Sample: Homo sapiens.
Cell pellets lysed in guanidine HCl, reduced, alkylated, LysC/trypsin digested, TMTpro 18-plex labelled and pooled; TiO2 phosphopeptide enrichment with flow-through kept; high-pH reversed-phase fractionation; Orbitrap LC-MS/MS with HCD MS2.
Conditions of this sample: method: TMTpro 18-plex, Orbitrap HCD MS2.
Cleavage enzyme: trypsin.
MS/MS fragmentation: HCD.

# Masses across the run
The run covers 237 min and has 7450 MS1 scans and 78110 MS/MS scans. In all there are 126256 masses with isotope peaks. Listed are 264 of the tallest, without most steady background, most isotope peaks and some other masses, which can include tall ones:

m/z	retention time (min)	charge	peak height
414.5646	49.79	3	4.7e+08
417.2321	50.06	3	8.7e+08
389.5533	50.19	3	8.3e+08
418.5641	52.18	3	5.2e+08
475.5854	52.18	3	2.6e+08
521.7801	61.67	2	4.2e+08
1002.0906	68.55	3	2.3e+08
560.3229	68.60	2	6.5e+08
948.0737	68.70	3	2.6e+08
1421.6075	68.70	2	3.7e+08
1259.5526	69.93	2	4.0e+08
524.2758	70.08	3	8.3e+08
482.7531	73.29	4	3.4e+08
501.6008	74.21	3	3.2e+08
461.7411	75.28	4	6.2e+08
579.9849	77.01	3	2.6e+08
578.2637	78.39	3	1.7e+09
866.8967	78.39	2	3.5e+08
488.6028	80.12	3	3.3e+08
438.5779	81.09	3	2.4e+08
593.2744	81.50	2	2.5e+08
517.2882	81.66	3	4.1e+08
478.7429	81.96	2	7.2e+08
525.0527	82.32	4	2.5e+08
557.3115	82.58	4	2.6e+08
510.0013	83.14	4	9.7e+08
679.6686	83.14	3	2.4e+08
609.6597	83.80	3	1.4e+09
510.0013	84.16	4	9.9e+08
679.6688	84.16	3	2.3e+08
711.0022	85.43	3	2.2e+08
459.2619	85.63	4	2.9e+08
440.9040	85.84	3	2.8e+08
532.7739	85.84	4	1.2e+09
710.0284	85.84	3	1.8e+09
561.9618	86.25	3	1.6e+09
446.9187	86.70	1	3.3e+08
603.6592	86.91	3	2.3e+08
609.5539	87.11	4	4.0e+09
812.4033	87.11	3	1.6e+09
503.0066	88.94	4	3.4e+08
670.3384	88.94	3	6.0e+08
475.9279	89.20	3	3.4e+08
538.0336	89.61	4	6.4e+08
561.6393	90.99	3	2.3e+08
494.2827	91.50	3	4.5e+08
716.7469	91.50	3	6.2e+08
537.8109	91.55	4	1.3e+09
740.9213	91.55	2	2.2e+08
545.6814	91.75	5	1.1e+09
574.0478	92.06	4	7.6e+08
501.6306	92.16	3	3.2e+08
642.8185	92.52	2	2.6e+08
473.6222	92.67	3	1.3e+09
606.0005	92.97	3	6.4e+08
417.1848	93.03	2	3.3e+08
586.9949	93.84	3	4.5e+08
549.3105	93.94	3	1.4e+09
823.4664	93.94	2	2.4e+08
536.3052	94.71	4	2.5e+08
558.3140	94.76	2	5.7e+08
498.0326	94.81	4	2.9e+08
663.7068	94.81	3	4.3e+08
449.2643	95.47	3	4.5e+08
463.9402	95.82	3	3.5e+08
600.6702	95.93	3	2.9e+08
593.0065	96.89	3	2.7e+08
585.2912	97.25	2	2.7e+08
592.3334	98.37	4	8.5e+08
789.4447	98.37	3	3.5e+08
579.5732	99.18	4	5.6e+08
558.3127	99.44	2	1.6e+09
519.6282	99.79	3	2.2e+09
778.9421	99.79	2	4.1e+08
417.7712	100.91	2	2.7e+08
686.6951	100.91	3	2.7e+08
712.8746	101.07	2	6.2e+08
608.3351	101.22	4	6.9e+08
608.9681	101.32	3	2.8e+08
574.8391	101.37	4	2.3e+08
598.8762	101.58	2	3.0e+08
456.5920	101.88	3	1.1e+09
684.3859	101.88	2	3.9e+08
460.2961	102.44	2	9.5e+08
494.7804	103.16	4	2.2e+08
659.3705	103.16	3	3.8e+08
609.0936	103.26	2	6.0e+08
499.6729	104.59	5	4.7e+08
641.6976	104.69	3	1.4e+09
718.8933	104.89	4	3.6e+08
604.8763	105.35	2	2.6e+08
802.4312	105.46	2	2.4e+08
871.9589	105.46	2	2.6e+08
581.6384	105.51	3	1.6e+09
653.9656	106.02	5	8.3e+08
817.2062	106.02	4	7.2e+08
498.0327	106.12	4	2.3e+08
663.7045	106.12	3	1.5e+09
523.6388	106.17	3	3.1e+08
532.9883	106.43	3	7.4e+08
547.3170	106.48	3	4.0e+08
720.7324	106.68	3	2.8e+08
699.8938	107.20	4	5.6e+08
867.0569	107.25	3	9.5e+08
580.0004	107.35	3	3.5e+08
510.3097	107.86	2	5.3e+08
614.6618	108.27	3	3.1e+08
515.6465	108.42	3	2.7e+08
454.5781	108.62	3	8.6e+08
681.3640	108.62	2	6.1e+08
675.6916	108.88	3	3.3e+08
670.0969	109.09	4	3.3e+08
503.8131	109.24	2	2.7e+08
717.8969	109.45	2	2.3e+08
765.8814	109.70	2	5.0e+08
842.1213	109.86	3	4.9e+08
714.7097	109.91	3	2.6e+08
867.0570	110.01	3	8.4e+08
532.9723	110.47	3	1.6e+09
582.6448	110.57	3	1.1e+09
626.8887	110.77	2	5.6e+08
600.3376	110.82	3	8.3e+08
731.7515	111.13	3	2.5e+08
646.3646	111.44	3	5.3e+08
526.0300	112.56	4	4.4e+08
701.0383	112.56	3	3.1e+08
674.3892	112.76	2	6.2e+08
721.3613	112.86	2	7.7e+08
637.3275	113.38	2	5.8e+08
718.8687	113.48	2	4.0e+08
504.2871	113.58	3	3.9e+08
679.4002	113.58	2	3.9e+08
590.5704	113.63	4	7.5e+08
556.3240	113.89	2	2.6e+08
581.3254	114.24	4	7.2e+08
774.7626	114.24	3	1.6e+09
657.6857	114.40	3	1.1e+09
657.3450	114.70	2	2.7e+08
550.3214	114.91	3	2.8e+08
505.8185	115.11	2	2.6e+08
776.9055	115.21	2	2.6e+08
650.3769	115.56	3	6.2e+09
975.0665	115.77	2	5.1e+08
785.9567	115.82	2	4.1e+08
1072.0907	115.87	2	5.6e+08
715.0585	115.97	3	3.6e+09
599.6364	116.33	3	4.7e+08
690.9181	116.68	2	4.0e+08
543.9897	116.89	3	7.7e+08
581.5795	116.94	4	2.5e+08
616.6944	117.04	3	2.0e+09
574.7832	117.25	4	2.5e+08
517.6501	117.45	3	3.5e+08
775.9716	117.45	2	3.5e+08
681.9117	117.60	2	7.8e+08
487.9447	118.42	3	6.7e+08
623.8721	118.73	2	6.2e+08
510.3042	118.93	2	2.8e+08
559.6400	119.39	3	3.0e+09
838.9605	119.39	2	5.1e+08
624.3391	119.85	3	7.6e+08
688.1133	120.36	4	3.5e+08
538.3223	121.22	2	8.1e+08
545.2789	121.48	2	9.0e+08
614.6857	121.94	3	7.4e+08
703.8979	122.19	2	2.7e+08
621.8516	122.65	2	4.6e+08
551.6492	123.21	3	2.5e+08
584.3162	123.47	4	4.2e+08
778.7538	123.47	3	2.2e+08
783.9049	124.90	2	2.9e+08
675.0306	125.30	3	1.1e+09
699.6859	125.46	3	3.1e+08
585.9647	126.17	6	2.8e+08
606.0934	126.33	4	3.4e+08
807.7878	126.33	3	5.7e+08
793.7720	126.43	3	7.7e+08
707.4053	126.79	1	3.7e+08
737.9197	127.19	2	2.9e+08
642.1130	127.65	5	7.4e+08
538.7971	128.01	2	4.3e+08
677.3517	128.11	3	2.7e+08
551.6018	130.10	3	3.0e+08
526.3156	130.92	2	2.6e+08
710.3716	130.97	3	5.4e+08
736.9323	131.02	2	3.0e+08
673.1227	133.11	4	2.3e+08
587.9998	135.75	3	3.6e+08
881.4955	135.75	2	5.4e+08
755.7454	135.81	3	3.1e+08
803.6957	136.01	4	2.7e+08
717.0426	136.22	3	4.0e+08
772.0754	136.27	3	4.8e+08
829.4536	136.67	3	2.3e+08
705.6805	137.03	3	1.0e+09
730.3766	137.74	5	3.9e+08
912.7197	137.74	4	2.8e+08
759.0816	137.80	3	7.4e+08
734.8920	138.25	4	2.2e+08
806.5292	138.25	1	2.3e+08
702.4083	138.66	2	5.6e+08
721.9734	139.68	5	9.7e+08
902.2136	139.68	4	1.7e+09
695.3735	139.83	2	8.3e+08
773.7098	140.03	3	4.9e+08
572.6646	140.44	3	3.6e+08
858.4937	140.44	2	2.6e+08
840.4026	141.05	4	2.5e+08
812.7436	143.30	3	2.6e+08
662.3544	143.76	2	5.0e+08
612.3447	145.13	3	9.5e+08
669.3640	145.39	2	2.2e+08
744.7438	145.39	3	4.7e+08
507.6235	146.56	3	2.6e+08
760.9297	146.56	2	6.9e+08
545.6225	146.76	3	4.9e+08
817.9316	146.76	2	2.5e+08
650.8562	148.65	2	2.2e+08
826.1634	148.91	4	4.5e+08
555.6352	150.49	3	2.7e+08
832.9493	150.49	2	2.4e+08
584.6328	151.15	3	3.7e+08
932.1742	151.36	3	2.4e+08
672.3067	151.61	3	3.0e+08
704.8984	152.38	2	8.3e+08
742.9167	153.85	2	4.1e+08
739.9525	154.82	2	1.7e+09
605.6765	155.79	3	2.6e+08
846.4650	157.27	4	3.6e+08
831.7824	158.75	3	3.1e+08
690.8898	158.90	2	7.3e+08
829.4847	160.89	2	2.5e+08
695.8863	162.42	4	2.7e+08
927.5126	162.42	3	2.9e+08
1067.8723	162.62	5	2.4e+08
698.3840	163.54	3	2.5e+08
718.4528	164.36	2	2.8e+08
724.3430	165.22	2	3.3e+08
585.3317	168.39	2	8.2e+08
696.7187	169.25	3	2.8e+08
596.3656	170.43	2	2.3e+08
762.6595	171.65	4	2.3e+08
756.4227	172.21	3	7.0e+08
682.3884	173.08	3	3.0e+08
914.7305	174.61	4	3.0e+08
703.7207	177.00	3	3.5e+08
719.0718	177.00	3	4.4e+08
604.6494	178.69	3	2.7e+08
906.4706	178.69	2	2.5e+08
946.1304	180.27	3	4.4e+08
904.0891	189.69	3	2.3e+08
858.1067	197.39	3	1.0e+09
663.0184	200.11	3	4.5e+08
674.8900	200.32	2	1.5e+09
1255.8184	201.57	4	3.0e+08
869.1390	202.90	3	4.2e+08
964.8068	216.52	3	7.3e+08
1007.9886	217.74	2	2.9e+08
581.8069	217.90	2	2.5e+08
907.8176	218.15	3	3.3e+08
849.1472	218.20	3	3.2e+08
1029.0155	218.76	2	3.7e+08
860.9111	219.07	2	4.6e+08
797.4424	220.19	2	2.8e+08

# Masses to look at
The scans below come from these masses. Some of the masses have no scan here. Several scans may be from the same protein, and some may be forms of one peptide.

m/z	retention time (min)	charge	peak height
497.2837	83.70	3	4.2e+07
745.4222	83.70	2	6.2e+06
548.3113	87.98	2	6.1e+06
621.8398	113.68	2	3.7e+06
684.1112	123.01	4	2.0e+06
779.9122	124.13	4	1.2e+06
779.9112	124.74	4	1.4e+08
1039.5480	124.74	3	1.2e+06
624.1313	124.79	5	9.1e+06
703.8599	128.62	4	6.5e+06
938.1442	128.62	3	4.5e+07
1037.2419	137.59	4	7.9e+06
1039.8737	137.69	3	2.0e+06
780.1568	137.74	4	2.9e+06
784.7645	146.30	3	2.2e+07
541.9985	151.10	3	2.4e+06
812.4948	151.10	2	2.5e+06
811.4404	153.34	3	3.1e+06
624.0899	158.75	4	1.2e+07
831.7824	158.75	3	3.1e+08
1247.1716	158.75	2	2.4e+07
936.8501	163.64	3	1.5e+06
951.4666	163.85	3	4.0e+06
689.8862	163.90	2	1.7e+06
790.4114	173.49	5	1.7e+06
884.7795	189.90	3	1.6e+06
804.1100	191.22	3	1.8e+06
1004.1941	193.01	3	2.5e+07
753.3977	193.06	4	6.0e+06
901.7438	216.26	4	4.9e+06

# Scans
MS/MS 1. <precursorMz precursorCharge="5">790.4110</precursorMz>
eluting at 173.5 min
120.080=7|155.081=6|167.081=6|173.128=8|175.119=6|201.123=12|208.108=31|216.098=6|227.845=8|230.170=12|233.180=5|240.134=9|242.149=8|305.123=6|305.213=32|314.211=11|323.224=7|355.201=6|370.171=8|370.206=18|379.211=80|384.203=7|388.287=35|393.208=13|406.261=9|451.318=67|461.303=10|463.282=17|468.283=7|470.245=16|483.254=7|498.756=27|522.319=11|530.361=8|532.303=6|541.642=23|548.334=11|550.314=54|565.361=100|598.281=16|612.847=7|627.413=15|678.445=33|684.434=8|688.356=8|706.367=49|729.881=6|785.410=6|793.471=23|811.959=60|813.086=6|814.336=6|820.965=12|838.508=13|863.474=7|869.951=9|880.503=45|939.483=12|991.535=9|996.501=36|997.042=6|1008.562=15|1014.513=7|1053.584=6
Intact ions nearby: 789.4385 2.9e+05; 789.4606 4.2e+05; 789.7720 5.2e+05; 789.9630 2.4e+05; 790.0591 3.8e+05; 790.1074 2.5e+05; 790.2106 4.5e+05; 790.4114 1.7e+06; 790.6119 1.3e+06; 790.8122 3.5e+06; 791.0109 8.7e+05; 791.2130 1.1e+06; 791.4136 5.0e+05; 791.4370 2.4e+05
Peak identities:
  451.318 y1
  565.361 y2
  678.445 y3
  793.471 y4
  880.503 y5
  1008.562 y6
  406.261 b1
  463.282 b2
  550.314 b3
  869.951 b12^2+
  548.334 y2-17
  863.474 y5-17
  991.535 y6-17
  532.303 b3-18
  706.367 b5-98
  1014.513 b9-98
  820.965 b12-98^2+
  522.319 a3
  155.081 internal PG
  173.128 internal SL-28
  201.123 internal SL
  216.098 internal SQ
  242.149 internal QL
  370.171 internal PGSQ
  483.254 internal PGSQL
  530.361 internal PK[+304.2071]
  598.281 internal PGSQLD
  627.413 internal PPK[+304.2071]
  684.434 internal GPPK[+304.2071]
  838.508 internal PGGPPK[+304.2071]
  305.213 intact tag
Peptide: [+304.2071]-TGSSS[+79.9663]PPGGPPK[+304.2071]PGSQLDSM[+15.9949]LGSLQSDLNK[+304.2071] (prob. 70%) / [+304.2071]-TGSS[+79.9663]SPPGGPPK[+304.2071]PGSQLDSM[+15.9949]LGSLQSDLNK[+304.2071] (prob. 20%)
The fragments leave the site open.
From: Paxillin (PXN, P49023)

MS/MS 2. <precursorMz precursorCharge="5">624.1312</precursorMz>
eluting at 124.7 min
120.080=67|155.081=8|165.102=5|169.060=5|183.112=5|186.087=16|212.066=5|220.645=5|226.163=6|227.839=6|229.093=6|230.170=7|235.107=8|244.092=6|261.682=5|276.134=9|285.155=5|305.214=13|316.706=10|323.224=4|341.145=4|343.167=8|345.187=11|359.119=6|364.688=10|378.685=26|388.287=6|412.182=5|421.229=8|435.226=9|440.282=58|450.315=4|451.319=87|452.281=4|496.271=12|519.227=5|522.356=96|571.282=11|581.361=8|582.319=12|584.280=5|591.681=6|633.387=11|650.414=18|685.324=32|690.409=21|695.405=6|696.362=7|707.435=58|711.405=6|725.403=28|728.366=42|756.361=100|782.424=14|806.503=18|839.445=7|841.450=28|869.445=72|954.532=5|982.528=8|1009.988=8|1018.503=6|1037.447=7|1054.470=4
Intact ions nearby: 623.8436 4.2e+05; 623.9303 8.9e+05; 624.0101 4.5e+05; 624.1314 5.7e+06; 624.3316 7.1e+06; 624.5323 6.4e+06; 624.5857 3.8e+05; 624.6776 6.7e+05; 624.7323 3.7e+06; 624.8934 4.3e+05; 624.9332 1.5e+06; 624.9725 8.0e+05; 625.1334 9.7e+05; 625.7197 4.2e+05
Peak identities:
  451.319 y1
  226.163 y1^2+
  522.356 y2
  261.682 y2^2+
  650.414 y3
  707.435 y4
  806.503 y5
  725.403 b10^2+
  782.424 b11^2+
  839.445 b12^2+
  1018.503 b15^2+
  633.387 y3-17
  690.409 y4-17
  1009.988 b15-17^2+
  186.087 internal NA
  229.093 internal NN
  244.092 internal EN
  276.134 internal FQ
  285.155 internal QVG
  341.145 internal PEN
  359.119 internal NED
  412.182 internal PENA
  120.080 imm. F
  305.214 intact tag
Peptide: [+304.2071]-TSRPENAIIYNNNEDFQVGQAK[+304.2071] (prob. 90%)
From: Transketolase (TKT, P29401)

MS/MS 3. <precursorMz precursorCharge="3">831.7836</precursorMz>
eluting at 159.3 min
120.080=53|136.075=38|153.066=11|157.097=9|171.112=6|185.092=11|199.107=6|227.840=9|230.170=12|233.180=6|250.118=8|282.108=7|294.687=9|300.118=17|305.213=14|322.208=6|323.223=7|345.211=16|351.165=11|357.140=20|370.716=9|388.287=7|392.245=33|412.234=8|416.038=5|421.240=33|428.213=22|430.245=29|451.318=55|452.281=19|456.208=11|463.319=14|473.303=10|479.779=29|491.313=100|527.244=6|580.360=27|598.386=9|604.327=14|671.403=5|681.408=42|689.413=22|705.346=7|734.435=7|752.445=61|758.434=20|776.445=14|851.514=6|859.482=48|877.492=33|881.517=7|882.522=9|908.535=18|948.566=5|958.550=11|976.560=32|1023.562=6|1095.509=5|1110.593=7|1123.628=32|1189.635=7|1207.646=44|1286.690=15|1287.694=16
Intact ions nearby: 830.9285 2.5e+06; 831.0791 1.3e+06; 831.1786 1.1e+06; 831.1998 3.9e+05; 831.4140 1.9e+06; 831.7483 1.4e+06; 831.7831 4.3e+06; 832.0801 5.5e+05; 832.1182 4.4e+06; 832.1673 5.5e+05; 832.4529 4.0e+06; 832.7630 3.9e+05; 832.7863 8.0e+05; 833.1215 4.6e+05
Peak identities:
  451.318 y1
  580.360 y2
  681.408 y3
  752.445 y4
  851.514 y5
  908.535 y6
  1023.562 y7
  1110.593 y8
  1207.646 y9
  604.327 y9^2+
  392.245 b1
  491.313 b2
  689.413 b4
  776.445 b5
  877.492 b6
  976.560 b7
  1123.628 b8
  1286.690 b9
  734.435 y4-18
  1189.635 y9-18
  473.303 b2-18
  671.403 b4-18
  758.434 b5-18
  859.482 b6-18
  958.550 b7-18
  463.319 a2
  948.566 a7
  157.097 internal GV
  171.112 internal VA
  185.092 internal PS
  199.107 internal PT
  282.108 internal PSD-18
  300.118 internal PSD
  357.140 internal PSDG
  456.208 internal PSDGV
  527.244 internal PSDGVA
  120.080 imm. F
  136.075 imm. Y
  305.213 intact tag
  1287.694 b9 M+1
Peptide: [+304.2071]-SVPTSTVFYPSDGVATEK[+304.2071] (prob. 99%)
From: Transketolase (TKT, P29401)

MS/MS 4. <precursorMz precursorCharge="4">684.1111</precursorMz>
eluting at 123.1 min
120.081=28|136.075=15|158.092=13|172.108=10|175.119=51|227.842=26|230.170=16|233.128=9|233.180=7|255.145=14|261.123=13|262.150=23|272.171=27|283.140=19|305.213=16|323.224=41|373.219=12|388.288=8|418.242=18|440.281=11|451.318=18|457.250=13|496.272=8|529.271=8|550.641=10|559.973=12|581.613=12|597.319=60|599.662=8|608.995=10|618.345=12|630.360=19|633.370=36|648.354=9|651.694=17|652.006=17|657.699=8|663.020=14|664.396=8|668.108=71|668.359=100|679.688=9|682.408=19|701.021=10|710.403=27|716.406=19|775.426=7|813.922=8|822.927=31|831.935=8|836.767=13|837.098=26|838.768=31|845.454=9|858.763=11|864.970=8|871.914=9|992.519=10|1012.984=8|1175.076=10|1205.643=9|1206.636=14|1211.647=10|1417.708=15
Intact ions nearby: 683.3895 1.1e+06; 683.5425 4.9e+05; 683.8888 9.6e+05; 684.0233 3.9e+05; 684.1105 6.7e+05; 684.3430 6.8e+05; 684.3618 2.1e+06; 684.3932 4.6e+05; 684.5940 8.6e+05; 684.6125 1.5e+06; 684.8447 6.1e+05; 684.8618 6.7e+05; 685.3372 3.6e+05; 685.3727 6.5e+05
Peak identities:
  175.119 y1
  633.370 y5
  418.242 b5^3+
  775.426 b8^2+
  559.973 b9^3+
  608.995 b10^3+
  652.006 b11^3+
  701.021 b12^3+
  158.092 y1-17
  716.406 y6-64
  845.454 y7-64
  992.519 y8-64
  1417.708 y12-64
  618.345 b5-17^2+
  668.108 parent-64^4+
  120.081 imm. F
  136.075 imm. Y
  305.213 intact tag
  668.359 parent-64^4+ M+1
Peptide: [+304.2071]-EK[+304.2071]DRDPEAQFEM[+15.9949]PYVVR (prob. 90%)
From: Protein arginine N-methyltransferase 5 (PRMT5, O14744)

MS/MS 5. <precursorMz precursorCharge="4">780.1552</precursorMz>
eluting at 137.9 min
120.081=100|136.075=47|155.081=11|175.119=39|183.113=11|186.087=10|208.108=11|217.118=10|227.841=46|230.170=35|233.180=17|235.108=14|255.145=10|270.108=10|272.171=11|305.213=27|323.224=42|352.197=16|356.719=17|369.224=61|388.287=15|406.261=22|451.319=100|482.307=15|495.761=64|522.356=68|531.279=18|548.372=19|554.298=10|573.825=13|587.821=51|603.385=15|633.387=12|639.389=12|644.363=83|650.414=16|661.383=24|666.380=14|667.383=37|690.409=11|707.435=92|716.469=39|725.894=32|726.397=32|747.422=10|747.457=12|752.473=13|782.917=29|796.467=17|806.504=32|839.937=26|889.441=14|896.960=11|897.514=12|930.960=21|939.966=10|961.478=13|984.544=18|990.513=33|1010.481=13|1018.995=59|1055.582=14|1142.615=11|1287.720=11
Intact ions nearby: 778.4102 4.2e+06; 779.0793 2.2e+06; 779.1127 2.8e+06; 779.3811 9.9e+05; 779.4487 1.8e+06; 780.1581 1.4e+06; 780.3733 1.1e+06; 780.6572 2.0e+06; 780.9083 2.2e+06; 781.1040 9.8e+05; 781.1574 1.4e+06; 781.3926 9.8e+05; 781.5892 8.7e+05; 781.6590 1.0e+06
Against scan 2, this peptide measures about 0.97 Da heavier. Recurring here: scan 2's y1, y2, y3, y4 and y5. Shifted by that mass, divided by the ion's charge: scan 2's b10^2+ to 725.894, b11^2+ to 782.917, b12^2+ to 839.937, b15^2+ to 1018.995.
Peak identities:
  451.319 y1
  522.356 y2
  650.414 y3
  707.435 y4
  806.504 y5
  406.261 b1
  990.513 b6
  495.761 b6^2+
  531.279 b7^2+
  587.821 b8^2+
  1287.720 b9
  644.363 b9^2+
  725.894 b10^2+
  782.917 b11^2+
  839.937 b12^2+
  896.960 b13^2+
  961.478 b14^2+
  1018.995 b15^2+
  633.387 y3-17
  690.409 y4-17
  1010.481 b15-17^2+
  186.087 internal GQ
  120.081 imm. F
  136.075 imm. Y
  305.213 intact tag
  726.397 b10^2+ M+1
Peptide: [+304.2071]-TSRPEN[+0.9840]AIIYNNNEDFQVGQAK[+304.2071] (prob. 95%)
From: Transketolase (TKT, P29401)

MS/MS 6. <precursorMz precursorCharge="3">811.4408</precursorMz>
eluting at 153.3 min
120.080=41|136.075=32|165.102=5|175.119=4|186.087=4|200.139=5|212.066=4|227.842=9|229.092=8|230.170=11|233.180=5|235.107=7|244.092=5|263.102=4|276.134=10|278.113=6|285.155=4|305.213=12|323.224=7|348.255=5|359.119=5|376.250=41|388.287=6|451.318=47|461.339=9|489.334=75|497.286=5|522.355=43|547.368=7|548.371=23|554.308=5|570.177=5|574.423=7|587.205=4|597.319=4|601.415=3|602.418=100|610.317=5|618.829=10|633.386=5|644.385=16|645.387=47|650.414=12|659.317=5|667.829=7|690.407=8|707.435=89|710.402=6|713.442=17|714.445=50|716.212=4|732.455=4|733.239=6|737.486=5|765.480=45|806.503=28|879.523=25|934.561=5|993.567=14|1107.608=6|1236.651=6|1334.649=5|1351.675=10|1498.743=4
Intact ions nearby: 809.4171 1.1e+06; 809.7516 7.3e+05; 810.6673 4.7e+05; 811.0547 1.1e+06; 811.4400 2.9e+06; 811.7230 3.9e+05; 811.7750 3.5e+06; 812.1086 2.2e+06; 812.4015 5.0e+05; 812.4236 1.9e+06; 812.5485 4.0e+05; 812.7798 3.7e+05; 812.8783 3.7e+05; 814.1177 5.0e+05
Relative to scan 2, this peptide measures about 684.32 Da lighter. The peaks in common include that scan's y1, y2, y3, y4 and y5.
Peak identities:
  451.318 y1
  522.355 y2
  650.414 y3
  707.435 y4
  806.503 y5
  934.561 y6
  376.250 b1
  489.334 b2
  602.418 b3
  765.480 b4
  879.523 b5
  993.567 b6
  1107.608 b7
  1236.651 b8
  1351.675 b9
  1498.743 b10
  633.386 y3-17
  690.407 y4-17
  1334.649 b9-17
  348.255 a1
  461.339 a2
  574.423 a3
  737.486 a4
  186.087 internal GQ
  229.092 internal NN
  235.107 internal DF-28
  244.092 internal NE
  263.102 internal DF
  276.134 internal FQ
  278.113 internal YN
  285.155 internal QVG
  359.119 internal NED
  120.080 imm. F
  136.075 imm. Y
  305.213 intact tag
Peptide: [+304.2071]-AIIYNNNEDFQVGQAK[+304.2071] (prob. 99%)
From: Transketolase (TKT, P29401)

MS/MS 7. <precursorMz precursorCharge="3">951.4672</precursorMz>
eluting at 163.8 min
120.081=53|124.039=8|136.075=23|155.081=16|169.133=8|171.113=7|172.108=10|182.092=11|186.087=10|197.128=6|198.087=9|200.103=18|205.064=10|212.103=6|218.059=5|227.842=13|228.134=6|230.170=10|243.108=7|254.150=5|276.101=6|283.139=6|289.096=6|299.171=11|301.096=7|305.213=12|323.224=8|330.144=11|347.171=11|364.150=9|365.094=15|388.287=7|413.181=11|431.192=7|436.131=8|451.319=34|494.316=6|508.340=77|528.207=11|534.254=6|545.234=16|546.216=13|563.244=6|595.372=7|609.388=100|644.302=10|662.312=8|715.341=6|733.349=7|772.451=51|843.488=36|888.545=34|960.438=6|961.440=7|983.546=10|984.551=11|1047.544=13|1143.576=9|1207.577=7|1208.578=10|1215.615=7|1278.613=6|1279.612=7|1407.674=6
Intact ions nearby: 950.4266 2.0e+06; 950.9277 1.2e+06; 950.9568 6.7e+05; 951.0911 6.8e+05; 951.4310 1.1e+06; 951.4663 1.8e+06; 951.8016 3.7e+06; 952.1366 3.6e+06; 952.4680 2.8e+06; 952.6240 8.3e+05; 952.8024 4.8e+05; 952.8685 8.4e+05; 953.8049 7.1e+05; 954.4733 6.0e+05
Peak identities:
  451.319 y1
  508.340 y2
  609.388 y3
  772.451 y4
  843.488 y5
  1047.544 y7
  1207.577 y8
  1278.613 y9
  200.103 b2
  347.171 b3
  563.244 b5
  662.312 b6
  733.349 b7
  983.546 y7-64
  1143.576 y8-64
  182.092 b2-18
  330.144 b3-17
  431.192 b4-17
  545.234 b5-18
  546.216 b5-17
  644.302 b6-18
  715.341 b7-18
  960.438 b10-18
  172.108 a2
  171.113 internal VA
  186.087 internal GQ
  205.064 internal GM[+15.9949]
  218.059 internal C[+57.0215]G
  228.134 internal GLG
  243.108 internal GQG
  276.101 internal GM[+15.9949]A
  289.096 internal AC[+57.0215]G
  299.171 internal LGQ
  364.150 internal FTD
  365.094 internal C[+57.0215]GM[+15.9949]
  436.131 internal AC[+57.0215]GM[+15.9949]
  120.081 imm. F
  136.075 imm. Y
  305.213 intact tag
  961.440 b10-18 M+1
  984.551 y7-64 M+1
  1208.578 y8 M+1
  1279.612 y9 M+1
Peptide: QAFTDVATGSLGQGLGAAC[+57.0215]GM[+15.9949]AYTGK[+304.2071] (prob. 99%)
From: Transketolase (TKT, P29401)

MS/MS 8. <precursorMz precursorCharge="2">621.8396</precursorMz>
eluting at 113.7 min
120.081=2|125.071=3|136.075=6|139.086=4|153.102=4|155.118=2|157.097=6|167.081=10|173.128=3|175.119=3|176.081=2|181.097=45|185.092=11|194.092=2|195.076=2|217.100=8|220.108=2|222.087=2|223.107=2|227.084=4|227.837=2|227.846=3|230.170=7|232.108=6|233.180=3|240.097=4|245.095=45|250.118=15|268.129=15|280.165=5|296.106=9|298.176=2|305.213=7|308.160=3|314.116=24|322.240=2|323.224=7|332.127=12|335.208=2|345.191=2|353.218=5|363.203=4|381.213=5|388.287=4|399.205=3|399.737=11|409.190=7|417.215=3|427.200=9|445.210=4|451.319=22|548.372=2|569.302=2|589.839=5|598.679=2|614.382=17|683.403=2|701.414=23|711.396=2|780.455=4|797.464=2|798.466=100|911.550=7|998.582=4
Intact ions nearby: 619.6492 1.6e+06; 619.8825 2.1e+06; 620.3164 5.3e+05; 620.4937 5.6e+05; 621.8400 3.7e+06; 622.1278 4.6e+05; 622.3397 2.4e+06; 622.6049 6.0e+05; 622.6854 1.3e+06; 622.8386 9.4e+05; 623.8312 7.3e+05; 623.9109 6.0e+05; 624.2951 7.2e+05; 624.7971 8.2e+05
Peak identities:
  451.319 y1
  614.382 y2
  701.414 y3
  798.466 y4
  399.737 y4^2+
  911.550 y5
  998.582 y6
  245.095 b2
  332.127 b3
  445.210 b4
  683.403 y3-18
  780.455 y4-18
  181.097 b2-64
  227.084 b2-18
  268.129 b3-64
  314.116 b3-18
  381.213 b4-64
  427.200 b4-18
  217.100 a2
  417.215 a4
  589.839 parent-64^2+
  157.097 internal PS-28
  167.081 internal PS-18
  185.092 internal PS
  280.165 internal PSL-18
  298.176 internal PSL
  136.075 imm. Y
  305.213 intact tag
Peptide: M[+15.9949]PSLPSYK[+304.2071] (prob. 98%)
From: Transketolase (TKT, P29401)

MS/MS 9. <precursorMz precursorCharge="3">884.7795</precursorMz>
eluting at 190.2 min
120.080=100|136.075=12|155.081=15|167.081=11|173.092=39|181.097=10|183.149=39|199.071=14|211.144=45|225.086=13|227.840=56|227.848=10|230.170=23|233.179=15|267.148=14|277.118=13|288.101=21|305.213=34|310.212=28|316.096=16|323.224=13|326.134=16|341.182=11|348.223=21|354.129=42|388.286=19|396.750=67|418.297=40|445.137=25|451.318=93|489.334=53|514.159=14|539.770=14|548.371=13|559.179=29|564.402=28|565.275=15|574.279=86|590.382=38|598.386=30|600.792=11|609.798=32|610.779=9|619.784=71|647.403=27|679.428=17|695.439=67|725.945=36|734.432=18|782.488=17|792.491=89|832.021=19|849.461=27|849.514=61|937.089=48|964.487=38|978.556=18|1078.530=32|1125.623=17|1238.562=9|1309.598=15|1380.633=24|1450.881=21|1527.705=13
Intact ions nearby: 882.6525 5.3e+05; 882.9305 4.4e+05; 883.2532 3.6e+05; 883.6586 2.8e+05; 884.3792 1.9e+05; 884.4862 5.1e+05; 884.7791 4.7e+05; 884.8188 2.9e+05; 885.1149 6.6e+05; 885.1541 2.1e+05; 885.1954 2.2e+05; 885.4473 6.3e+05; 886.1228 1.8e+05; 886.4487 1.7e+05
Peak identities:
  451.318 y1
  598.386 y2
  695.439 y3
  348.223 y3^2+
  792.491 y4
  396.750 y4^2+
  849.514 y5
  978.556 y6
  1125.623 y7
  418.297 b1
  489.334 b2
  590.382 b3
  647.403 b4
  734.432 b5
  849.461 b6
  964.487 b7
  1078.530 b8
  1238.562 b9
  1309.598 b10
  1380.633 b11
  1527.705 b12
  155.081 internal GP
  173.092 internal AT
  277.118 internal FE
  120.080 imm. F
  305.213 intact tag
Peptide: [+304.2071]-LATGSDDNC[+57.0215]AAFFEGPPFK[+304.2071] (prob. 99%)
From: WD repeat-containing protein 1 (WDR1, O75083)

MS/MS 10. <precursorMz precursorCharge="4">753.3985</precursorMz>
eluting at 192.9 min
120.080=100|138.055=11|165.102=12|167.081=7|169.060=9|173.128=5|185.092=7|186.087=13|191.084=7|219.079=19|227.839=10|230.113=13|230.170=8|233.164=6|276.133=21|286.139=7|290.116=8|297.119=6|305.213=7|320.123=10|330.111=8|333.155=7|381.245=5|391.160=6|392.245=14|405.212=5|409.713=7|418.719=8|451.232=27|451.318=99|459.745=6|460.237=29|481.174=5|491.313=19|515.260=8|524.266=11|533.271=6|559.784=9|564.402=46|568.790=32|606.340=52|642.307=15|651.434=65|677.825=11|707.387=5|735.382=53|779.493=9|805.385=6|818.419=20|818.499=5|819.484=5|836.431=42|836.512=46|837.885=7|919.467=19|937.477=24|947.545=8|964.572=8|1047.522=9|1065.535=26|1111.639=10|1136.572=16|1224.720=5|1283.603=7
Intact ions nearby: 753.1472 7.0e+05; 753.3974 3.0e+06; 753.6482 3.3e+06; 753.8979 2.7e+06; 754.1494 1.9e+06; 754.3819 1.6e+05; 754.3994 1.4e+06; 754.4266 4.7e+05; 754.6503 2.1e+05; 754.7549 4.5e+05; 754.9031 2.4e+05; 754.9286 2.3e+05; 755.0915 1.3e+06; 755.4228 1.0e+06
Peak identities:
  451.318 y1
  564.402 y2
  651.434 y3
  779.493 y4
  836.512 y5
  964.572 y6
  1111.639 y7
  1224.720 y8
  392.245 b1
  491.313 b2
  606.340 b3
  735.382 b4
  836.431 b5
  937.477 b6
  1065.535 b7
  1136.572 b8
  1283.603 b9
  381.245 y4-18^2+
  818.499 y5-18
  819.484 y5-17
  947.545 y6-17
  818.419 b5-18
  919.467 b6-18
  1047.522 b7-18
  707.387 a4
  186.087 internal QG
  191.084 internal AM[+15.9949]-28
  219.079 internal AM[+15.9949]
  230.113 internal TQ
  276.133 internal FQ
  286.139 internal DGI
  290.116 internal AM[+15.9949]A
  320.123 internal FDG
  333.155 internal FQG
  391.160 internal AFDG
  481.174 internal M[+15.9949]AFD
  120.080 imm. F
  305.213 intact tag
Peptide: [+304.2071]-SVDETTQAM[+15.9949]AFDGIIFQGQSLK[+304.2071] (prob. 99%)
From: Splicing factor U2AF 65 kDa subunit (U2AF2, P26368)

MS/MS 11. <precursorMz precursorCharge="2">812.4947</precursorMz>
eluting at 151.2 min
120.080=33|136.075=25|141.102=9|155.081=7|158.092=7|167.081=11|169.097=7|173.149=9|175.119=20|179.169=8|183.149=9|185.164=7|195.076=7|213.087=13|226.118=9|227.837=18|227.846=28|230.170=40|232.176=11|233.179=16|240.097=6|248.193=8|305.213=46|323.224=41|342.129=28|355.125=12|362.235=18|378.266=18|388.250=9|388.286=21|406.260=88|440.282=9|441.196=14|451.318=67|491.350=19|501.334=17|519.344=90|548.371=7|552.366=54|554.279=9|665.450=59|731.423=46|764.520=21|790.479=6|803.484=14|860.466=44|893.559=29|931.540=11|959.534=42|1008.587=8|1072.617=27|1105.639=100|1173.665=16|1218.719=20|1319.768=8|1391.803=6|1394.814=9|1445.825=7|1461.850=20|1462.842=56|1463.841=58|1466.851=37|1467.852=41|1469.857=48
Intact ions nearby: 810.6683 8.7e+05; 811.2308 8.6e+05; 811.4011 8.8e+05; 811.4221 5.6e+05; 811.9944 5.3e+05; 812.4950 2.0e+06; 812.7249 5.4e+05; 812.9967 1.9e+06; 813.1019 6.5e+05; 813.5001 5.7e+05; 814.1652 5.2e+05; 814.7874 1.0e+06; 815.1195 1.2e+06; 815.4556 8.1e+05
Peak identities:
  451.318 y1
  552.366 y2
  665.450 y3
  764.520 y4
  893.559 y5
  1008.587 y6
  1105.639 y7
  1218.719 y8
  406.260 b1
  519.344 b2
  731.423 b4
  860.466 b5
  959.534 b6
  1072.617 b7
  1173.665 b8
  501.334 b2-18
  378.266 a1
  491.350 a2
  931.540 a6
  803.484 parent-18^2+
  213.087 internal PD
  342.129 internal PDE
  441.196 internal PDEV
  554.279 internal PDEVL
  305.213 intact tag
Peptide: [+304.2071]-TLPDEVLTK[+304.2071] (prob. 99%)
From: Apoptosis inhibitor 5 (API5, Q9BZZ5)

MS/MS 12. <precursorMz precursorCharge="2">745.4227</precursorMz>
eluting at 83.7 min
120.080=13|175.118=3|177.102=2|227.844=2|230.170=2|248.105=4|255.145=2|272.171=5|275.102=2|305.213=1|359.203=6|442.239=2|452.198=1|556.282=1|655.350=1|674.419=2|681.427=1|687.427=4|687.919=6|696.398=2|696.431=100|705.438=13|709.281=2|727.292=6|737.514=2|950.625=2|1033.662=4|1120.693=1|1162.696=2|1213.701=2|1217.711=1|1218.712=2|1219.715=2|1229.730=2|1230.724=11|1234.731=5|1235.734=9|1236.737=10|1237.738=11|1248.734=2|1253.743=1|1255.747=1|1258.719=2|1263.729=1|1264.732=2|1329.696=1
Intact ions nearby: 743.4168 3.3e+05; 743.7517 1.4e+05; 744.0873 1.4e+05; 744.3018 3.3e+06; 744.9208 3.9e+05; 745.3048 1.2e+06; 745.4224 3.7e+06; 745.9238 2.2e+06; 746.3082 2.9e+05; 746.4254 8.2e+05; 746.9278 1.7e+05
Peak identities:
  175.118 y1
  272.171 y2
  359.203 y3
  737.514 b1
  950.625 b3
  255.145 y2-17
  442.239 y4-98
  556.282 y5-98
  655.350 y6-98
  1033.662 b4-98
  1120.693 b5-98
  696.431 parent-98^2+
  305.213 intact tag
Peptide: [+304.2071]-K[+304.2071]VNT[+79.9663]SPR (prob. 85%) / [+304.2071]-K[+304.2071]VNTS[+79.9663]PR (prob. 5%)
The fragments leave the site open.
From: Cortactin-binding protein 2 (CTTNBP2, Q8WZ74)

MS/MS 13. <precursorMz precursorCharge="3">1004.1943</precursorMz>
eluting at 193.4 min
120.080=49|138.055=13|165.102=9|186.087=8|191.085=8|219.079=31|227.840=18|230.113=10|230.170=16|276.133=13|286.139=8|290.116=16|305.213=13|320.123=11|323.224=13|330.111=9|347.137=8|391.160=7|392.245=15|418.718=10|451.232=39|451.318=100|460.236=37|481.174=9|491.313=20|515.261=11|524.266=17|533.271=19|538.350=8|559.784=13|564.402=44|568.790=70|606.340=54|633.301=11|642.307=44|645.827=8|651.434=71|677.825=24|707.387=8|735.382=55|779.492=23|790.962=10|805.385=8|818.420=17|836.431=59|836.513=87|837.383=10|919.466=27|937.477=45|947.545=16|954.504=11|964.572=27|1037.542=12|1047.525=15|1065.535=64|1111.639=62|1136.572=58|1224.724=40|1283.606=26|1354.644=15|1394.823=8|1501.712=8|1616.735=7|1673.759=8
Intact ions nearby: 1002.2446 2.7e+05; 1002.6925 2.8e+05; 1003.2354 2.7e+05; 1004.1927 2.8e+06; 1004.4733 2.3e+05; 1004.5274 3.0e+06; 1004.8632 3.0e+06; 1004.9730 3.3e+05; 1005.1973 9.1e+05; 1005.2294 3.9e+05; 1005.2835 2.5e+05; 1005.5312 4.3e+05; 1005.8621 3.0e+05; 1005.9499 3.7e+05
The same neutral mass as scan 10, at another charge. The peaks in common include scan 10's y1, y2, y3, y4, y5, y6, y7 and y8.
Peak identities:
  451.318 y1
  564.402 y2
  651.434 y3
  779.492 y4
  836.513 y5
  964.572 y6
  1111.639 y7
  1224.724 y8
  1394.823 y10
  1037.542 y16^2+
  392.245 b1
  491.313 b2
  606.340 b3
  735.382 b4
  836.431 b5
  937.477 b6
  1065.535 b7
  1136.572 b8
  1283.606 b9
  1354.644 b10
  1501.712 b11
  1616.735 b12
  1673.759 b13
  947.545 y6-17
  818.420 b5-18
  919.466 b6-18
  1047.525 b7-18
  707.387 a4
  186.087 internal QG
  191.085 internal AM[+15.9949]-28
  219.079 internal AM[+15.9949]
  230.113 internal TQ
  276.133 internal FQ
  286.139 internal DGI
  290.116 internal AM[+15.9949]A
  320.123 internal FDG
  347.137 internal QAM[+15.9949]
  391.160 internal AFDG
  481.174 internal M[+15.9949]AFD
  120.080 imm. F
  305.213 intact tag
Peptide: [+304.2071]-SVDETTQAM[+15.9949]AFDGIIFQGQSLK[+304.2071] (prob. 99%)
From: Splicing factor U2AF 65 kDa subunit (U2AF2, P26368)

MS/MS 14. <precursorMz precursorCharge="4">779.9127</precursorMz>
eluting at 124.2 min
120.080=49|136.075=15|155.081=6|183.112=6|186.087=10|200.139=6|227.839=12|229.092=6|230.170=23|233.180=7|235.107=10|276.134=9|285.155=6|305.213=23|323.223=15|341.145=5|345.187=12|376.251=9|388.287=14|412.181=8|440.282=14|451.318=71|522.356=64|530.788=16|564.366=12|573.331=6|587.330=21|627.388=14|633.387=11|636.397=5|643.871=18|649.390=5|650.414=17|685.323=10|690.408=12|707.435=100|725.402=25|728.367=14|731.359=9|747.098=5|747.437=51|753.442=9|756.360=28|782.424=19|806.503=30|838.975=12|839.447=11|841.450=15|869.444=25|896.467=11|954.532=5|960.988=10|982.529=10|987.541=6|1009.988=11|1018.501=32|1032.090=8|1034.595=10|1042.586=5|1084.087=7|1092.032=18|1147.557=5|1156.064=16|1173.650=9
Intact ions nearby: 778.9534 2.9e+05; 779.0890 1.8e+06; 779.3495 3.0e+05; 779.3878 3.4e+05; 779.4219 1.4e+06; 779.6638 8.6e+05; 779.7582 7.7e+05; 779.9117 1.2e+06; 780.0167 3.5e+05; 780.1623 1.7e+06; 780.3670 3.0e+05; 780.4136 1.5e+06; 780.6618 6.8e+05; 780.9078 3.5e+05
The same neutral mass as scan 2, in a different charge state. Shared peaks include scan 2's b11^2+, b12^2+, b15^2+, y1, y2, y3, y4 and y5.
Peak identities:
  451.318 y1
  522.356 y2
  650.414 y3
  707.435 y4
  806.503 y5
  649.390 b3
  530.788 b7^2+
  1173.650 b8
  587.330 b8^2+
  643.871 b9^2+
  725.402 b10^2+
  782.424 b11^2+
  839.447 b12^2+
  896.467 b13^2+
  960.988 b14^2+
  1018.501 b15^2+
  1092.032 b16^2+
  1156.064 b17^2+
  633.387 y3-17
  690.408 y4-17
  1009.988 b15-17^2+
  1147.557 b17-17^2+
  186.087 internal NA
  229.092 internal NN
  276.134 internal FQ
  285.155 internal QVG
  341.145 internal PEN
  412.181 internal PENA
  120.080 imm. F
  136.075 imm. Y
  305.213 intact tag
Peptide: [+304.2071]-TSRPENAIIYNNNEDFQVGQAK[+304.2071] (prob. 99%)
From: Transketolase (TKT, P29401)

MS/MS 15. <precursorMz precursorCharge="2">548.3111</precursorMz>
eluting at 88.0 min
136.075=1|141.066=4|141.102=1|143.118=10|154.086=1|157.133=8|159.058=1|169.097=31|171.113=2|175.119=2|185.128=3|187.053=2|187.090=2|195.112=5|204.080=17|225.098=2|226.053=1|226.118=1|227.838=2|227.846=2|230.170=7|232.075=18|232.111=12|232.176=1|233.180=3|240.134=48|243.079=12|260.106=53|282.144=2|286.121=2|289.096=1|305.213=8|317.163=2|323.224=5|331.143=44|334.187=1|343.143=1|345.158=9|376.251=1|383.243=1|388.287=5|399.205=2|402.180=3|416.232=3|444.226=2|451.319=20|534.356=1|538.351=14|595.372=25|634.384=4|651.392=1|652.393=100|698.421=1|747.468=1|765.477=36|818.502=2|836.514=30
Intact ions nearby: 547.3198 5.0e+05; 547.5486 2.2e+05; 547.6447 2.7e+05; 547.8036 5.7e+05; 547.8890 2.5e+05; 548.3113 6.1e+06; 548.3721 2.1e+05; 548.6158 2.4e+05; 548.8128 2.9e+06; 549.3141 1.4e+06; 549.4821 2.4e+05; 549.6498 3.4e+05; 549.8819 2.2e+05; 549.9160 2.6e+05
Peak identities:
  451.319 y1
  538.351 y2
  595.372 y3
  652.393 y4
  765.477 y5
  383.243 y5^2+
  836.514 y6
  260.106 b2
  331.143 b3
  444.226 b4
  634.384 y4-18
  747.468 y5-18
  818.502 y6-18
  232.111 a2
  416.232 a4
  143.118 internal LG-28
  157.133 internal AL-28
  171.113 internal LG
  185.128 internal AL
  204.080 internal C[+57.0215]A-28
  232.075 internal C[+57.0215]A
  345.158 internal C[+57.0215]AL
  402.180 internal C[+57.0215]ALG
  305.213 intact tag
Peptide: VC[+57.0215]ALGGSK[+304.2071] (prob. 99%)
From: WD repeat-containing protein 1 (WDR1, O75083)

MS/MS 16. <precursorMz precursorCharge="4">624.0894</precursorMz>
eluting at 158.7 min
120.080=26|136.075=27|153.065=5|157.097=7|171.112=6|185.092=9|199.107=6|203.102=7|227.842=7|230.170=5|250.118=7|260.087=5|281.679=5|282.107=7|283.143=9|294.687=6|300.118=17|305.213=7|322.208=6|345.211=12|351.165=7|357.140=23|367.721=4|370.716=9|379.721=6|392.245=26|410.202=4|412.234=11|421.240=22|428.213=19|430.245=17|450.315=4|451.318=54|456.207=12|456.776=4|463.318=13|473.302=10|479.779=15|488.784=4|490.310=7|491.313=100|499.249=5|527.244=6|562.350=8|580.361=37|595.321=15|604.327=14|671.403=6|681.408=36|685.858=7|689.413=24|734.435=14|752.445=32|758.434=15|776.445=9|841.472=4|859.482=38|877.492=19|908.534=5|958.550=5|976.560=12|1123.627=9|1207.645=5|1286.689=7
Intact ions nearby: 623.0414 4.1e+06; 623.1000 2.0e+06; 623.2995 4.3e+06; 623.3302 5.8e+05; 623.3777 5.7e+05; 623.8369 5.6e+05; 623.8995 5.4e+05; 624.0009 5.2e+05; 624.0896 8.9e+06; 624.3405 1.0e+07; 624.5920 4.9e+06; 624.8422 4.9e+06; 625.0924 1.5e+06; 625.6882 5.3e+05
Same neutral mass as scan 3, in a different charge state. Shared peaks include scan 3's b9, y1, y2, y3, y4, y6, y9 and y9^2+.
Peak identities:
  451.318 y1
  580.361 y2
  681.408 y3
  752.445 y4
  908.534 y6
  1207.645 y9
  604.327 y9^2+
  685.858 y10^2+
  392.245 b1
  491.313 b2
  689.413 b4
  776.445 b5
  877.492 b6
  976.560 b7
  1123.627 b8
  1286.689 b9
  562.350 y2-18
  281.679 y2-18^2+
  734.435 y4-18
  367.721 y4-18^2+
  595.321 y9-18^2+
  473.302 b2-18
  671.403 b4-18
  758.434 b5-18
  859.482 b6-18
  958.550 b7-18
  463.318 a2
  157.097 internal GV
  171.112 internal VA
  185.092 internal PS
  199.107 internal PT
  260.087 internal SDG
  282.107 internal PSD-18
  300.118 internal PSD
  357.140 internal PSDG
  456.207 internal PSDGV
  527.244 internal PSDGVA
  120.080 imm. F
  136.075 imm. Y
  305.213 intact tag
Peptide: [+304.2071]-SVPTSTVFYPSDGVATEK[+304.2071] (prob. 99%)
From: Transketolase (TKT, P29401)

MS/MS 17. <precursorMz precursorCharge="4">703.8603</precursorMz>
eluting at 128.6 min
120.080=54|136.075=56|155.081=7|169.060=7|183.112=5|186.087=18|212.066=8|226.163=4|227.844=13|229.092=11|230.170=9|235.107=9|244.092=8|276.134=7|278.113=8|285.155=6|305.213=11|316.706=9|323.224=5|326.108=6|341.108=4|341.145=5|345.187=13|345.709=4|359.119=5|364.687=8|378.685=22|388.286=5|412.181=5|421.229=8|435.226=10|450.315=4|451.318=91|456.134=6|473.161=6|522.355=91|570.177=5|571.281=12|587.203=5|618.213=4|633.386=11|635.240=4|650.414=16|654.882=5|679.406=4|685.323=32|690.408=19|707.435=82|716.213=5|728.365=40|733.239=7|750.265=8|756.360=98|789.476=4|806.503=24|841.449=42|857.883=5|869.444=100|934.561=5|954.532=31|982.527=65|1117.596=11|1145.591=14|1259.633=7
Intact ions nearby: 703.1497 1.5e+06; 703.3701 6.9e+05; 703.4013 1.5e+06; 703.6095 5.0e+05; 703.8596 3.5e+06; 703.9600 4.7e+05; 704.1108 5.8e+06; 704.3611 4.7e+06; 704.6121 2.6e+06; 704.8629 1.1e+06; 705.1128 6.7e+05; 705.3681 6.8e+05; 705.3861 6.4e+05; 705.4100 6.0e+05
Against scan 2, the neutral mass is about 304.21 Da lighter. Shared peaks include that scan's y1, y1^2+, y2, y3, y4 and y5.
Peak identities:
  451.318 y1
  226.163 y1^2+
  522.355 y2
  650.414 y3
  707.435 y4
  806.503 y5
  934.561 y6
  345.187 b3
  571.281 b5
  685.323 b6
  756.360 b7
  378.685 b7^2+
  869.444 b8
  435.226 b8^2+
  982.527 b9
  1145.591 b10
  1259.633 b11
  633.386 y3-17
  690.408 y4-17
  345.709 y4-17^2+
  789.476 y5-17
  857.883 b15-17^2+
  728.365 a7
  841.449 a8
  954.532 a9
  1117.596 a10
  186.087 internal NA
  229.092 internal NN
  244.092 internal EN
  276.134 internal FQ
  278.113 internal YN
  285.155 internal QVG
  341.108 internal NED-18
  341.145 internal PEN
  359.119 internal NED
  412.181 internal PENA
  473.161 internal NNED
  120.080 imm. F
  136.075 imm. Y
  305.213 intact tag
Peptide: TSRPENAIIYNNNEDFQVGQAK[+304.2071] (prob. 99%)
From: Transketolase (TKT, P29401)

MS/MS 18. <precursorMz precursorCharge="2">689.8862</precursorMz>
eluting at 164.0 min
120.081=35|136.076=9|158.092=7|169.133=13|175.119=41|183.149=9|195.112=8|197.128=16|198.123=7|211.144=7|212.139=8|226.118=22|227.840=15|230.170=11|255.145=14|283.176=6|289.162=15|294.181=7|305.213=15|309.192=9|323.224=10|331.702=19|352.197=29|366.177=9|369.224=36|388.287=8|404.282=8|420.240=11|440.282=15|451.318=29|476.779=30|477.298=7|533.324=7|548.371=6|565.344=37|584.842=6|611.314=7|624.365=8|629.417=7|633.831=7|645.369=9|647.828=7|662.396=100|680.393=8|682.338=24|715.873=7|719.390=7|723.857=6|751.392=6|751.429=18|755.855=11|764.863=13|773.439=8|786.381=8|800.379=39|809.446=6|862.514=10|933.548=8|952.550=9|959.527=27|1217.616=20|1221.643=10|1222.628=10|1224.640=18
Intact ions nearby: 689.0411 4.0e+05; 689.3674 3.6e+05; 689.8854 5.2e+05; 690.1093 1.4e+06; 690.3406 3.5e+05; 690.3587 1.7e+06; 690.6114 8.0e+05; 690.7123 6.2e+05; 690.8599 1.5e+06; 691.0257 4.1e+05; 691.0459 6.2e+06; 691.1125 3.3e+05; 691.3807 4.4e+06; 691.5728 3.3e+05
Peak identities:
  175.119 y1
  289.162 y2
  959.527 y8
  420.240 b1
  680.393 b3
  751.429 b4
  158.092 y1-17
  611.314 y5-17
  120.081 imm. F
  305.213 intact tag
Peptide: [+304.2071]-DFLAPLENR (prob. 98%)
From: Cortactin-binding protein 2 (CTTNBP2, Q8WZ74)

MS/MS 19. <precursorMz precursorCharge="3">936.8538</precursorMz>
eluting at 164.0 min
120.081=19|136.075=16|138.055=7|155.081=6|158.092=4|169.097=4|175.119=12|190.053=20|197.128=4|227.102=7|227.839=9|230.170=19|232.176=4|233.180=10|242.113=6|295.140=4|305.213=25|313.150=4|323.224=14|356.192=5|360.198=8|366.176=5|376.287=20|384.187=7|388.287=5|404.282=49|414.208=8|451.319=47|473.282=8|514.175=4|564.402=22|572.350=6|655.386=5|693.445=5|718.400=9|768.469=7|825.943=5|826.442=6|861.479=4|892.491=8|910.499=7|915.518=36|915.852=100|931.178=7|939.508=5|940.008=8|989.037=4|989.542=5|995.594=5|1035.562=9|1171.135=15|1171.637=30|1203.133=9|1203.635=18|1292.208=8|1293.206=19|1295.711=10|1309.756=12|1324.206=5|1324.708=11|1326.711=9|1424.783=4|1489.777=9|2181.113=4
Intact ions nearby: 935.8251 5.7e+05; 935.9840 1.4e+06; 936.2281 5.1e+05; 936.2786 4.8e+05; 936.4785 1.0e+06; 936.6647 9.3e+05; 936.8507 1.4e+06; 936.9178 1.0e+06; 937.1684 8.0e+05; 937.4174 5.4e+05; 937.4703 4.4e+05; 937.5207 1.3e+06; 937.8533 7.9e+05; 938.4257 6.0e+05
Peak identities:
  175.119 y1
  360.198 y4
  473.282 y5
  572.350 y6
  1203.133 y19^2+
  404.282 b1
  718.400 b7^2+
  825.943 b9^2+
  939.508 b11^2+
  989.037 b12^2+
  158.092 y1-17
  655.386 y7-64
  768.469 y8-64
  995.594 y10-64
  1309.756 y13-64
  1424.783 y14-64
  1171.135 y19-64^2+
  376.287 a1
  915.518 parent-64^3+
  931.178 parent-17^3+
  305.213 intact tag
  826.442 b9^2+ M+1
  915.852 parent-64^3+ M+1
  940.008 b11^2+ M+1
  989.542 b12^2+ M+1
  1171.637 y19-64^2+ M+1
  1203.635 y19^2+ M+1
Peptide: [+304.2071]-VPEEEK[+304.2071]DTNVQVLM[+15.9949]VLGAGR (prob. 90%)
From: Protein arginine N-methyltransferase 5 (PRMT5, O14744)

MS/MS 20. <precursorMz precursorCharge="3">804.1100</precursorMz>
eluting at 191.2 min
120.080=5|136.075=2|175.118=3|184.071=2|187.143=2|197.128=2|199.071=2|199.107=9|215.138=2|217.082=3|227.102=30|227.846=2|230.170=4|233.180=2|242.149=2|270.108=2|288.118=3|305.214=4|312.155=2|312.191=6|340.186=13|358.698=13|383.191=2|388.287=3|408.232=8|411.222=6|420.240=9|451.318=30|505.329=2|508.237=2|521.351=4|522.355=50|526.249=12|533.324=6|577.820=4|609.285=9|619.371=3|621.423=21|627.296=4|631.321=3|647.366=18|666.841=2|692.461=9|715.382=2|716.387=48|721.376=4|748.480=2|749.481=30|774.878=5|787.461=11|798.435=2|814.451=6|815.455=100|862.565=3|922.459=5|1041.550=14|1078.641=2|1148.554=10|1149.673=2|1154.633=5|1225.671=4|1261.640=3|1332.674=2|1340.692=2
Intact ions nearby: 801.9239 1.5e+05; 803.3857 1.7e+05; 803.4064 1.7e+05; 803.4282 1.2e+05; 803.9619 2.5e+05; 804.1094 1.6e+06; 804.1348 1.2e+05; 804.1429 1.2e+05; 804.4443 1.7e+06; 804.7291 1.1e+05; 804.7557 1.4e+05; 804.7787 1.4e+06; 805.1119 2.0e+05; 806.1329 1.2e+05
Peak identities:
  451.318 y1
  522.355 y2
  621.423 y3
  692.461 y4
  749.481 y5
  862.565 y6
  1078.641 y8
  1149.673 y9
  420.240 b1
  533.324 b2
  647.366 b3
  1148.554 b7
  1261.640 b8
  1332.674 b9
  505.329 a2
  619.371 a3
  798.435 parent-17^3+
  242.149 internal LGA
  270.108 internal ADT-18
  288.118 internal ADT
  305.214 intact tag
Peptide: [+304.2071]-DLNC[+57.0215]VP[+15.9949]EIADTLGAVAK[+304.2071] (prob. 30%) / something else (prob. 70%)
From: Protein arginine N-methyltransferase 5 (PRMT5, O14744), if the peptide is right

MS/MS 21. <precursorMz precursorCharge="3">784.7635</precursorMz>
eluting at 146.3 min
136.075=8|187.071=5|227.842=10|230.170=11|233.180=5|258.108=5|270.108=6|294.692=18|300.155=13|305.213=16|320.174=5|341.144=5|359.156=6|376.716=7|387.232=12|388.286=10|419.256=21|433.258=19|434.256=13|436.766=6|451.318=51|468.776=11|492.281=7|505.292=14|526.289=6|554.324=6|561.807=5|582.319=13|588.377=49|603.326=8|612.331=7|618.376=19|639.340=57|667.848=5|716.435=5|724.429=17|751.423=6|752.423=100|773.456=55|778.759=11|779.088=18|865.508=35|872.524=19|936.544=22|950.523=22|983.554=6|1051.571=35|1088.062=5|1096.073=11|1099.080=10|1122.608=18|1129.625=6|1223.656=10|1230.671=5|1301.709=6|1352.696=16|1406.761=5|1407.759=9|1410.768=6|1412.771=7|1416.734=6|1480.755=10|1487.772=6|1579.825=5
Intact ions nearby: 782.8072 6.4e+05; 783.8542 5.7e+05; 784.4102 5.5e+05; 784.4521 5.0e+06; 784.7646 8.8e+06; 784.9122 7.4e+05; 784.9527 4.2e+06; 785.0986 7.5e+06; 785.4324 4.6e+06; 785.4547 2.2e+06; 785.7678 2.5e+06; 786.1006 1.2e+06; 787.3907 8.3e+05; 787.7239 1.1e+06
Peak identities:
  451.318 y1
  588.377 y2
  294.692 y2^2+
  716.435 y3
  773.456 y4
  387.232 y4^2+
  872.524 y5
  436.766 y5^2+
  1129.625 y7
  1230.671 y8
  1301.709 y9
  1416.734 y10
  1487.772 y11
  419.256 b1
  582.319 b2
  639.340 b3
  752.423 b4
  865.508 b5
  936.544 b6
  1051.571 b7
  1122.608 b8
  1223.656 b9
  1352.696 b10
  1480.755 b11
  1579.825 b12
  983.554 y6-17
  492.281 y6-17^2+
  554.324 a2
  724.429 a4
  778.759 parent-18^3+
  779.088 parent-17^3+
  187.071 internal AD
  258.108 internal EQ
  300.155 internal LAD
  341.144 internal TEQ-18
  359.156 internal TEQ
  136.075 imm. Y
  305.213 intact tag
Peptide: [+304.2071]-NYGILADATEQVGQHK[+304.2071] (prob. 99%)
From: Apoptosis inhibitor 5 (API5, Q9BZZ5)

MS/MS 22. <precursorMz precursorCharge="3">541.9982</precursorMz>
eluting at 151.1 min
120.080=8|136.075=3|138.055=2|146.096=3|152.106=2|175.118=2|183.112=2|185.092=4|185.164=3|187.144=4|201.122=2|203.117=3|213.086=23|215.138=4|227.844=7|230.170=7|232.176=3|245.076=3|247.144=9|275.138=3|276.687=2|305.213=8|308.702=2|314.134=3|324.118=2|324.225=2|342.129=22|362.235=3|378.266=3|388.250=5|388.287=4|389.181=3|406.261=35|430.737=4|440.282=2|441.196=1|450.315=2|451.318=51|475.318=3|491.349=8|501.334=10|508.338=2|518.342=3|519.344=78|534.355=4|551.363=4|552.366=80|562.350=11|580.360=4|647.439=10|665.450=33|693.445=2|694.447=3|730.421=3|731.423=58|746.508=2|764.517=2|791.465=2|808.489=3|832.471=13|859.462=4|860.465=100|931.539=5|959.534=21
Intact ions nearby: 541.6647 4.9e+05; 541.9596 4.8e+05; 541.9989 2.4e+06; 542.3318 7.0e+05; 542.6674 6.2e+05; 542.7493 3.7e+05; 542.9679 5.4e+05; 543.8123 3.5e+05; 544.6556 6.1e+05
Same neutral mass as scan 11, at another charge and at about the same time. Shared peaks include that scan's b2, b4, b5, b6, y1, y2, y3 and y4.
Peak identities:
  451.318 y1
  552.366 y2
  276.687 y2^2+
  665.450 y3
  764.517 y4
  406.261 b1
  519.344 b2
  731.423 b4
  860.465 b5
  959.534 b6
  534.355 y2-18
  647.439 y3-18
  324.225 y3-18^2+
  746.508 y4-18
  501.334 b2-18
  378.266 a1
  491.349 a2
  832.471 a5
  931.539 a6
  185.092 internal PD-28
  187.144 internal LT-28
  213.086 internal PD
  215.138 internal LT
  245.076 internal DE
  324.118 internal PDE-18
  342.129 internal PDE
  441.196 internal PDEV
  305.213 intact tag
Peptide: [+304.2071]-TLPDEVLTK[+304.2071] (prob. 99%)
From: Apoptosis inhibitor 5 (API5, Q9BZZ5)

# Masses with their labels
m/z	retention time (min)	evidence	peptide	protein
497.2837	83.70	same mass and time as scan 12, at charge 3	[+304.2071]-K[+304.2071]VNT[+79.9663]SPR (site uncertain)	CTTNBP2
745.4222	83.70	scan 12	[+304.2071]-K[+304.2071]VNT[+79.9663]SPR (site uncertain)	CTTNBP2
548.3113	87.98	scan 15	VC[+57.0215]ALGGSK[+304.2071]	WDR1
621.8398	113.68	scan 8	M[+15.9949]PSLPSYK[+304.2071]	TKT
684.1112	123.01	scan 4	[+304.2071]-EK[+304.2071]DRDPEAQFEM[+15.9949]PYVVR	PRMT5
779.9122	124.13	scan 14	[+304.2071]-TSRPENAIIYNNNEDFQVGQAK[+304.2071]	TKT
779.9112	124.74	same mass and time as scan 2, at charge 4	[+304.2071]-TSRPENAIIYNNNEDFQVGQAK[+304.2071]	TKT
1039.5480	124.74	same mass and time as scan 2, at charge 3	[+304.2071]-TSRPENAIIYNNNEDFQVGQAK[+304.2071]	TKT
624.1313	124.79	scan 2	[+304.2071]-TSRPENAIIYNNNEDFQVGQAK[+304.2071]	TKT
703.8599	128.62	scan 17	TSRPENAIIYNNNEDFQVGQAK[+304.2071]	TKT
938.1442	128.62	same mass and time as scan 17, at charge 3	TSRPENAIIYNNNEDFQVGQAK[+304.2071]	TKT
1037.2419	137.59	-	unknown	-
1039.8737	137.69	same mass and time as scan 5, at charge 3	[+304.2071]-TSRPEN[+0.9840]AIIYNNNEDFQVGQAK[+304.2071]	TKT
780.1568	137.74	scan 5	[+304.2071]-TSRPEN[+0.9840]AIIYNNNEDFQVGQAK[+304.2071]	TKT
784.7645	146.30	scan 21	[+304.2071]-NYGILADATEQVGQHK[+304.2071]	API5
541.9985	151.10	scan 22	[+304.2071]-TLPDEVLTK[+304.2071]	API5
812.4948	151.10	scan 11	[+304.2071]-TLPDEVLTK[+304.2071]	API5
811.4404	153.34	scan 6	[+304.2071]-AIIYNNNEDFQVGQAK[+304.2071]	TKT
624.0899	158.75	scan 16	[+304.2071]-SVPTSTVFYPSDGVATEK[+304.2071]	TKT
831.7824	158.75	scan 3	[+304.2071]-SVPTSTVFYPSDGVATEK[+304.2071]	TKT
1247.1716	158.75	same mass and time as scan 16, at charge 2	[+304.2071]-SVPTSTVFYPSDGVATEK[+304.2071]	TKT
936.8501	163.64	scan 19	[+304.2071]-VPEEEK[+304.2071]DTNVQVLM[+15.9949]VLGAGR	PRMT5
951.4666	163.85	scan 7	QAFTDVATGSLGQGLGAAC[+57.0215]GM[+15.9949]AYTGK[+304.2071]	TKT
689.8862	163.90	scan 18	[+304.2071]-DFLAPLENR	CTTNBP2
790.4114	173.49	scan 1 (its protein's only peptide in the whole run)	[+304.2071]-TGSSS[+79.9663]PPGGPPK[+304.2071]PGSQLDSM[+15.9949]LGSLQSDLNK[+304.2071] (site uncertain)	PXN (rests on one peptide)
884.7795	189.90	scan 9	[+304.2071]-LATGSDDNC[+57.0215]AAFFEGPPFK[+304.2071]	WDR1
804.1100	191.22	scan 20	[+304.2071]-DLNC[+57.0215]VP[+15.9949]EIADTLGAVAK[+304.2071] (only a guess)	PRMT5, if the peptide is right
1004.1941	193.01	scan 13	[+304.2071]-SVDETTQAM[+15.9949]AFDGIIFQGQSLK[+304.2071]	U2AF2
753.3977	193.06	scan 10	[+304.2071]-SVDETTQAM[+15.9949]AFDGIIFQGQSLK[+304.2071]	U2AF2
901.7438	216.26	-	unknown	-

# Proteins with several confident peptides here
- Scans 2, 3, 5, 6, 7, 8, 14, 16 and 17: 5 peptides of Transketolase (TKT, P29401). These scans cover residues 115-140, 303-310, 439-456 and 472-493 of its 623 residues.
- Scans 4 and 19: 2 peptides of Protein arginine N-methyltransferase 5 (PRMT5, O14744). These scans cover residues 349-368 and 489-505 of its 637 residues. Scan 20 may belong here too.
- Scans 9 and 15: 2 peptides of WD repeat-containing protein 1 (WDR1, O75083). These scans cover residues 162-180 and 224-231 of its 606 residues.
- Scans 11, 21 and 22: 2 peptides of Apoptosis inhibitor 5 (API5, Q9BZZ5). These scans cover residues 10-25 and 161-169 of its 524 residues.
- Scans 12 and 18: 2 peptides of Cortactin-binding protein 2 (CTTNBP2, Q8WZ74). These scans cover residues 1211-1219 and 1457-1463 of its 1663 residues.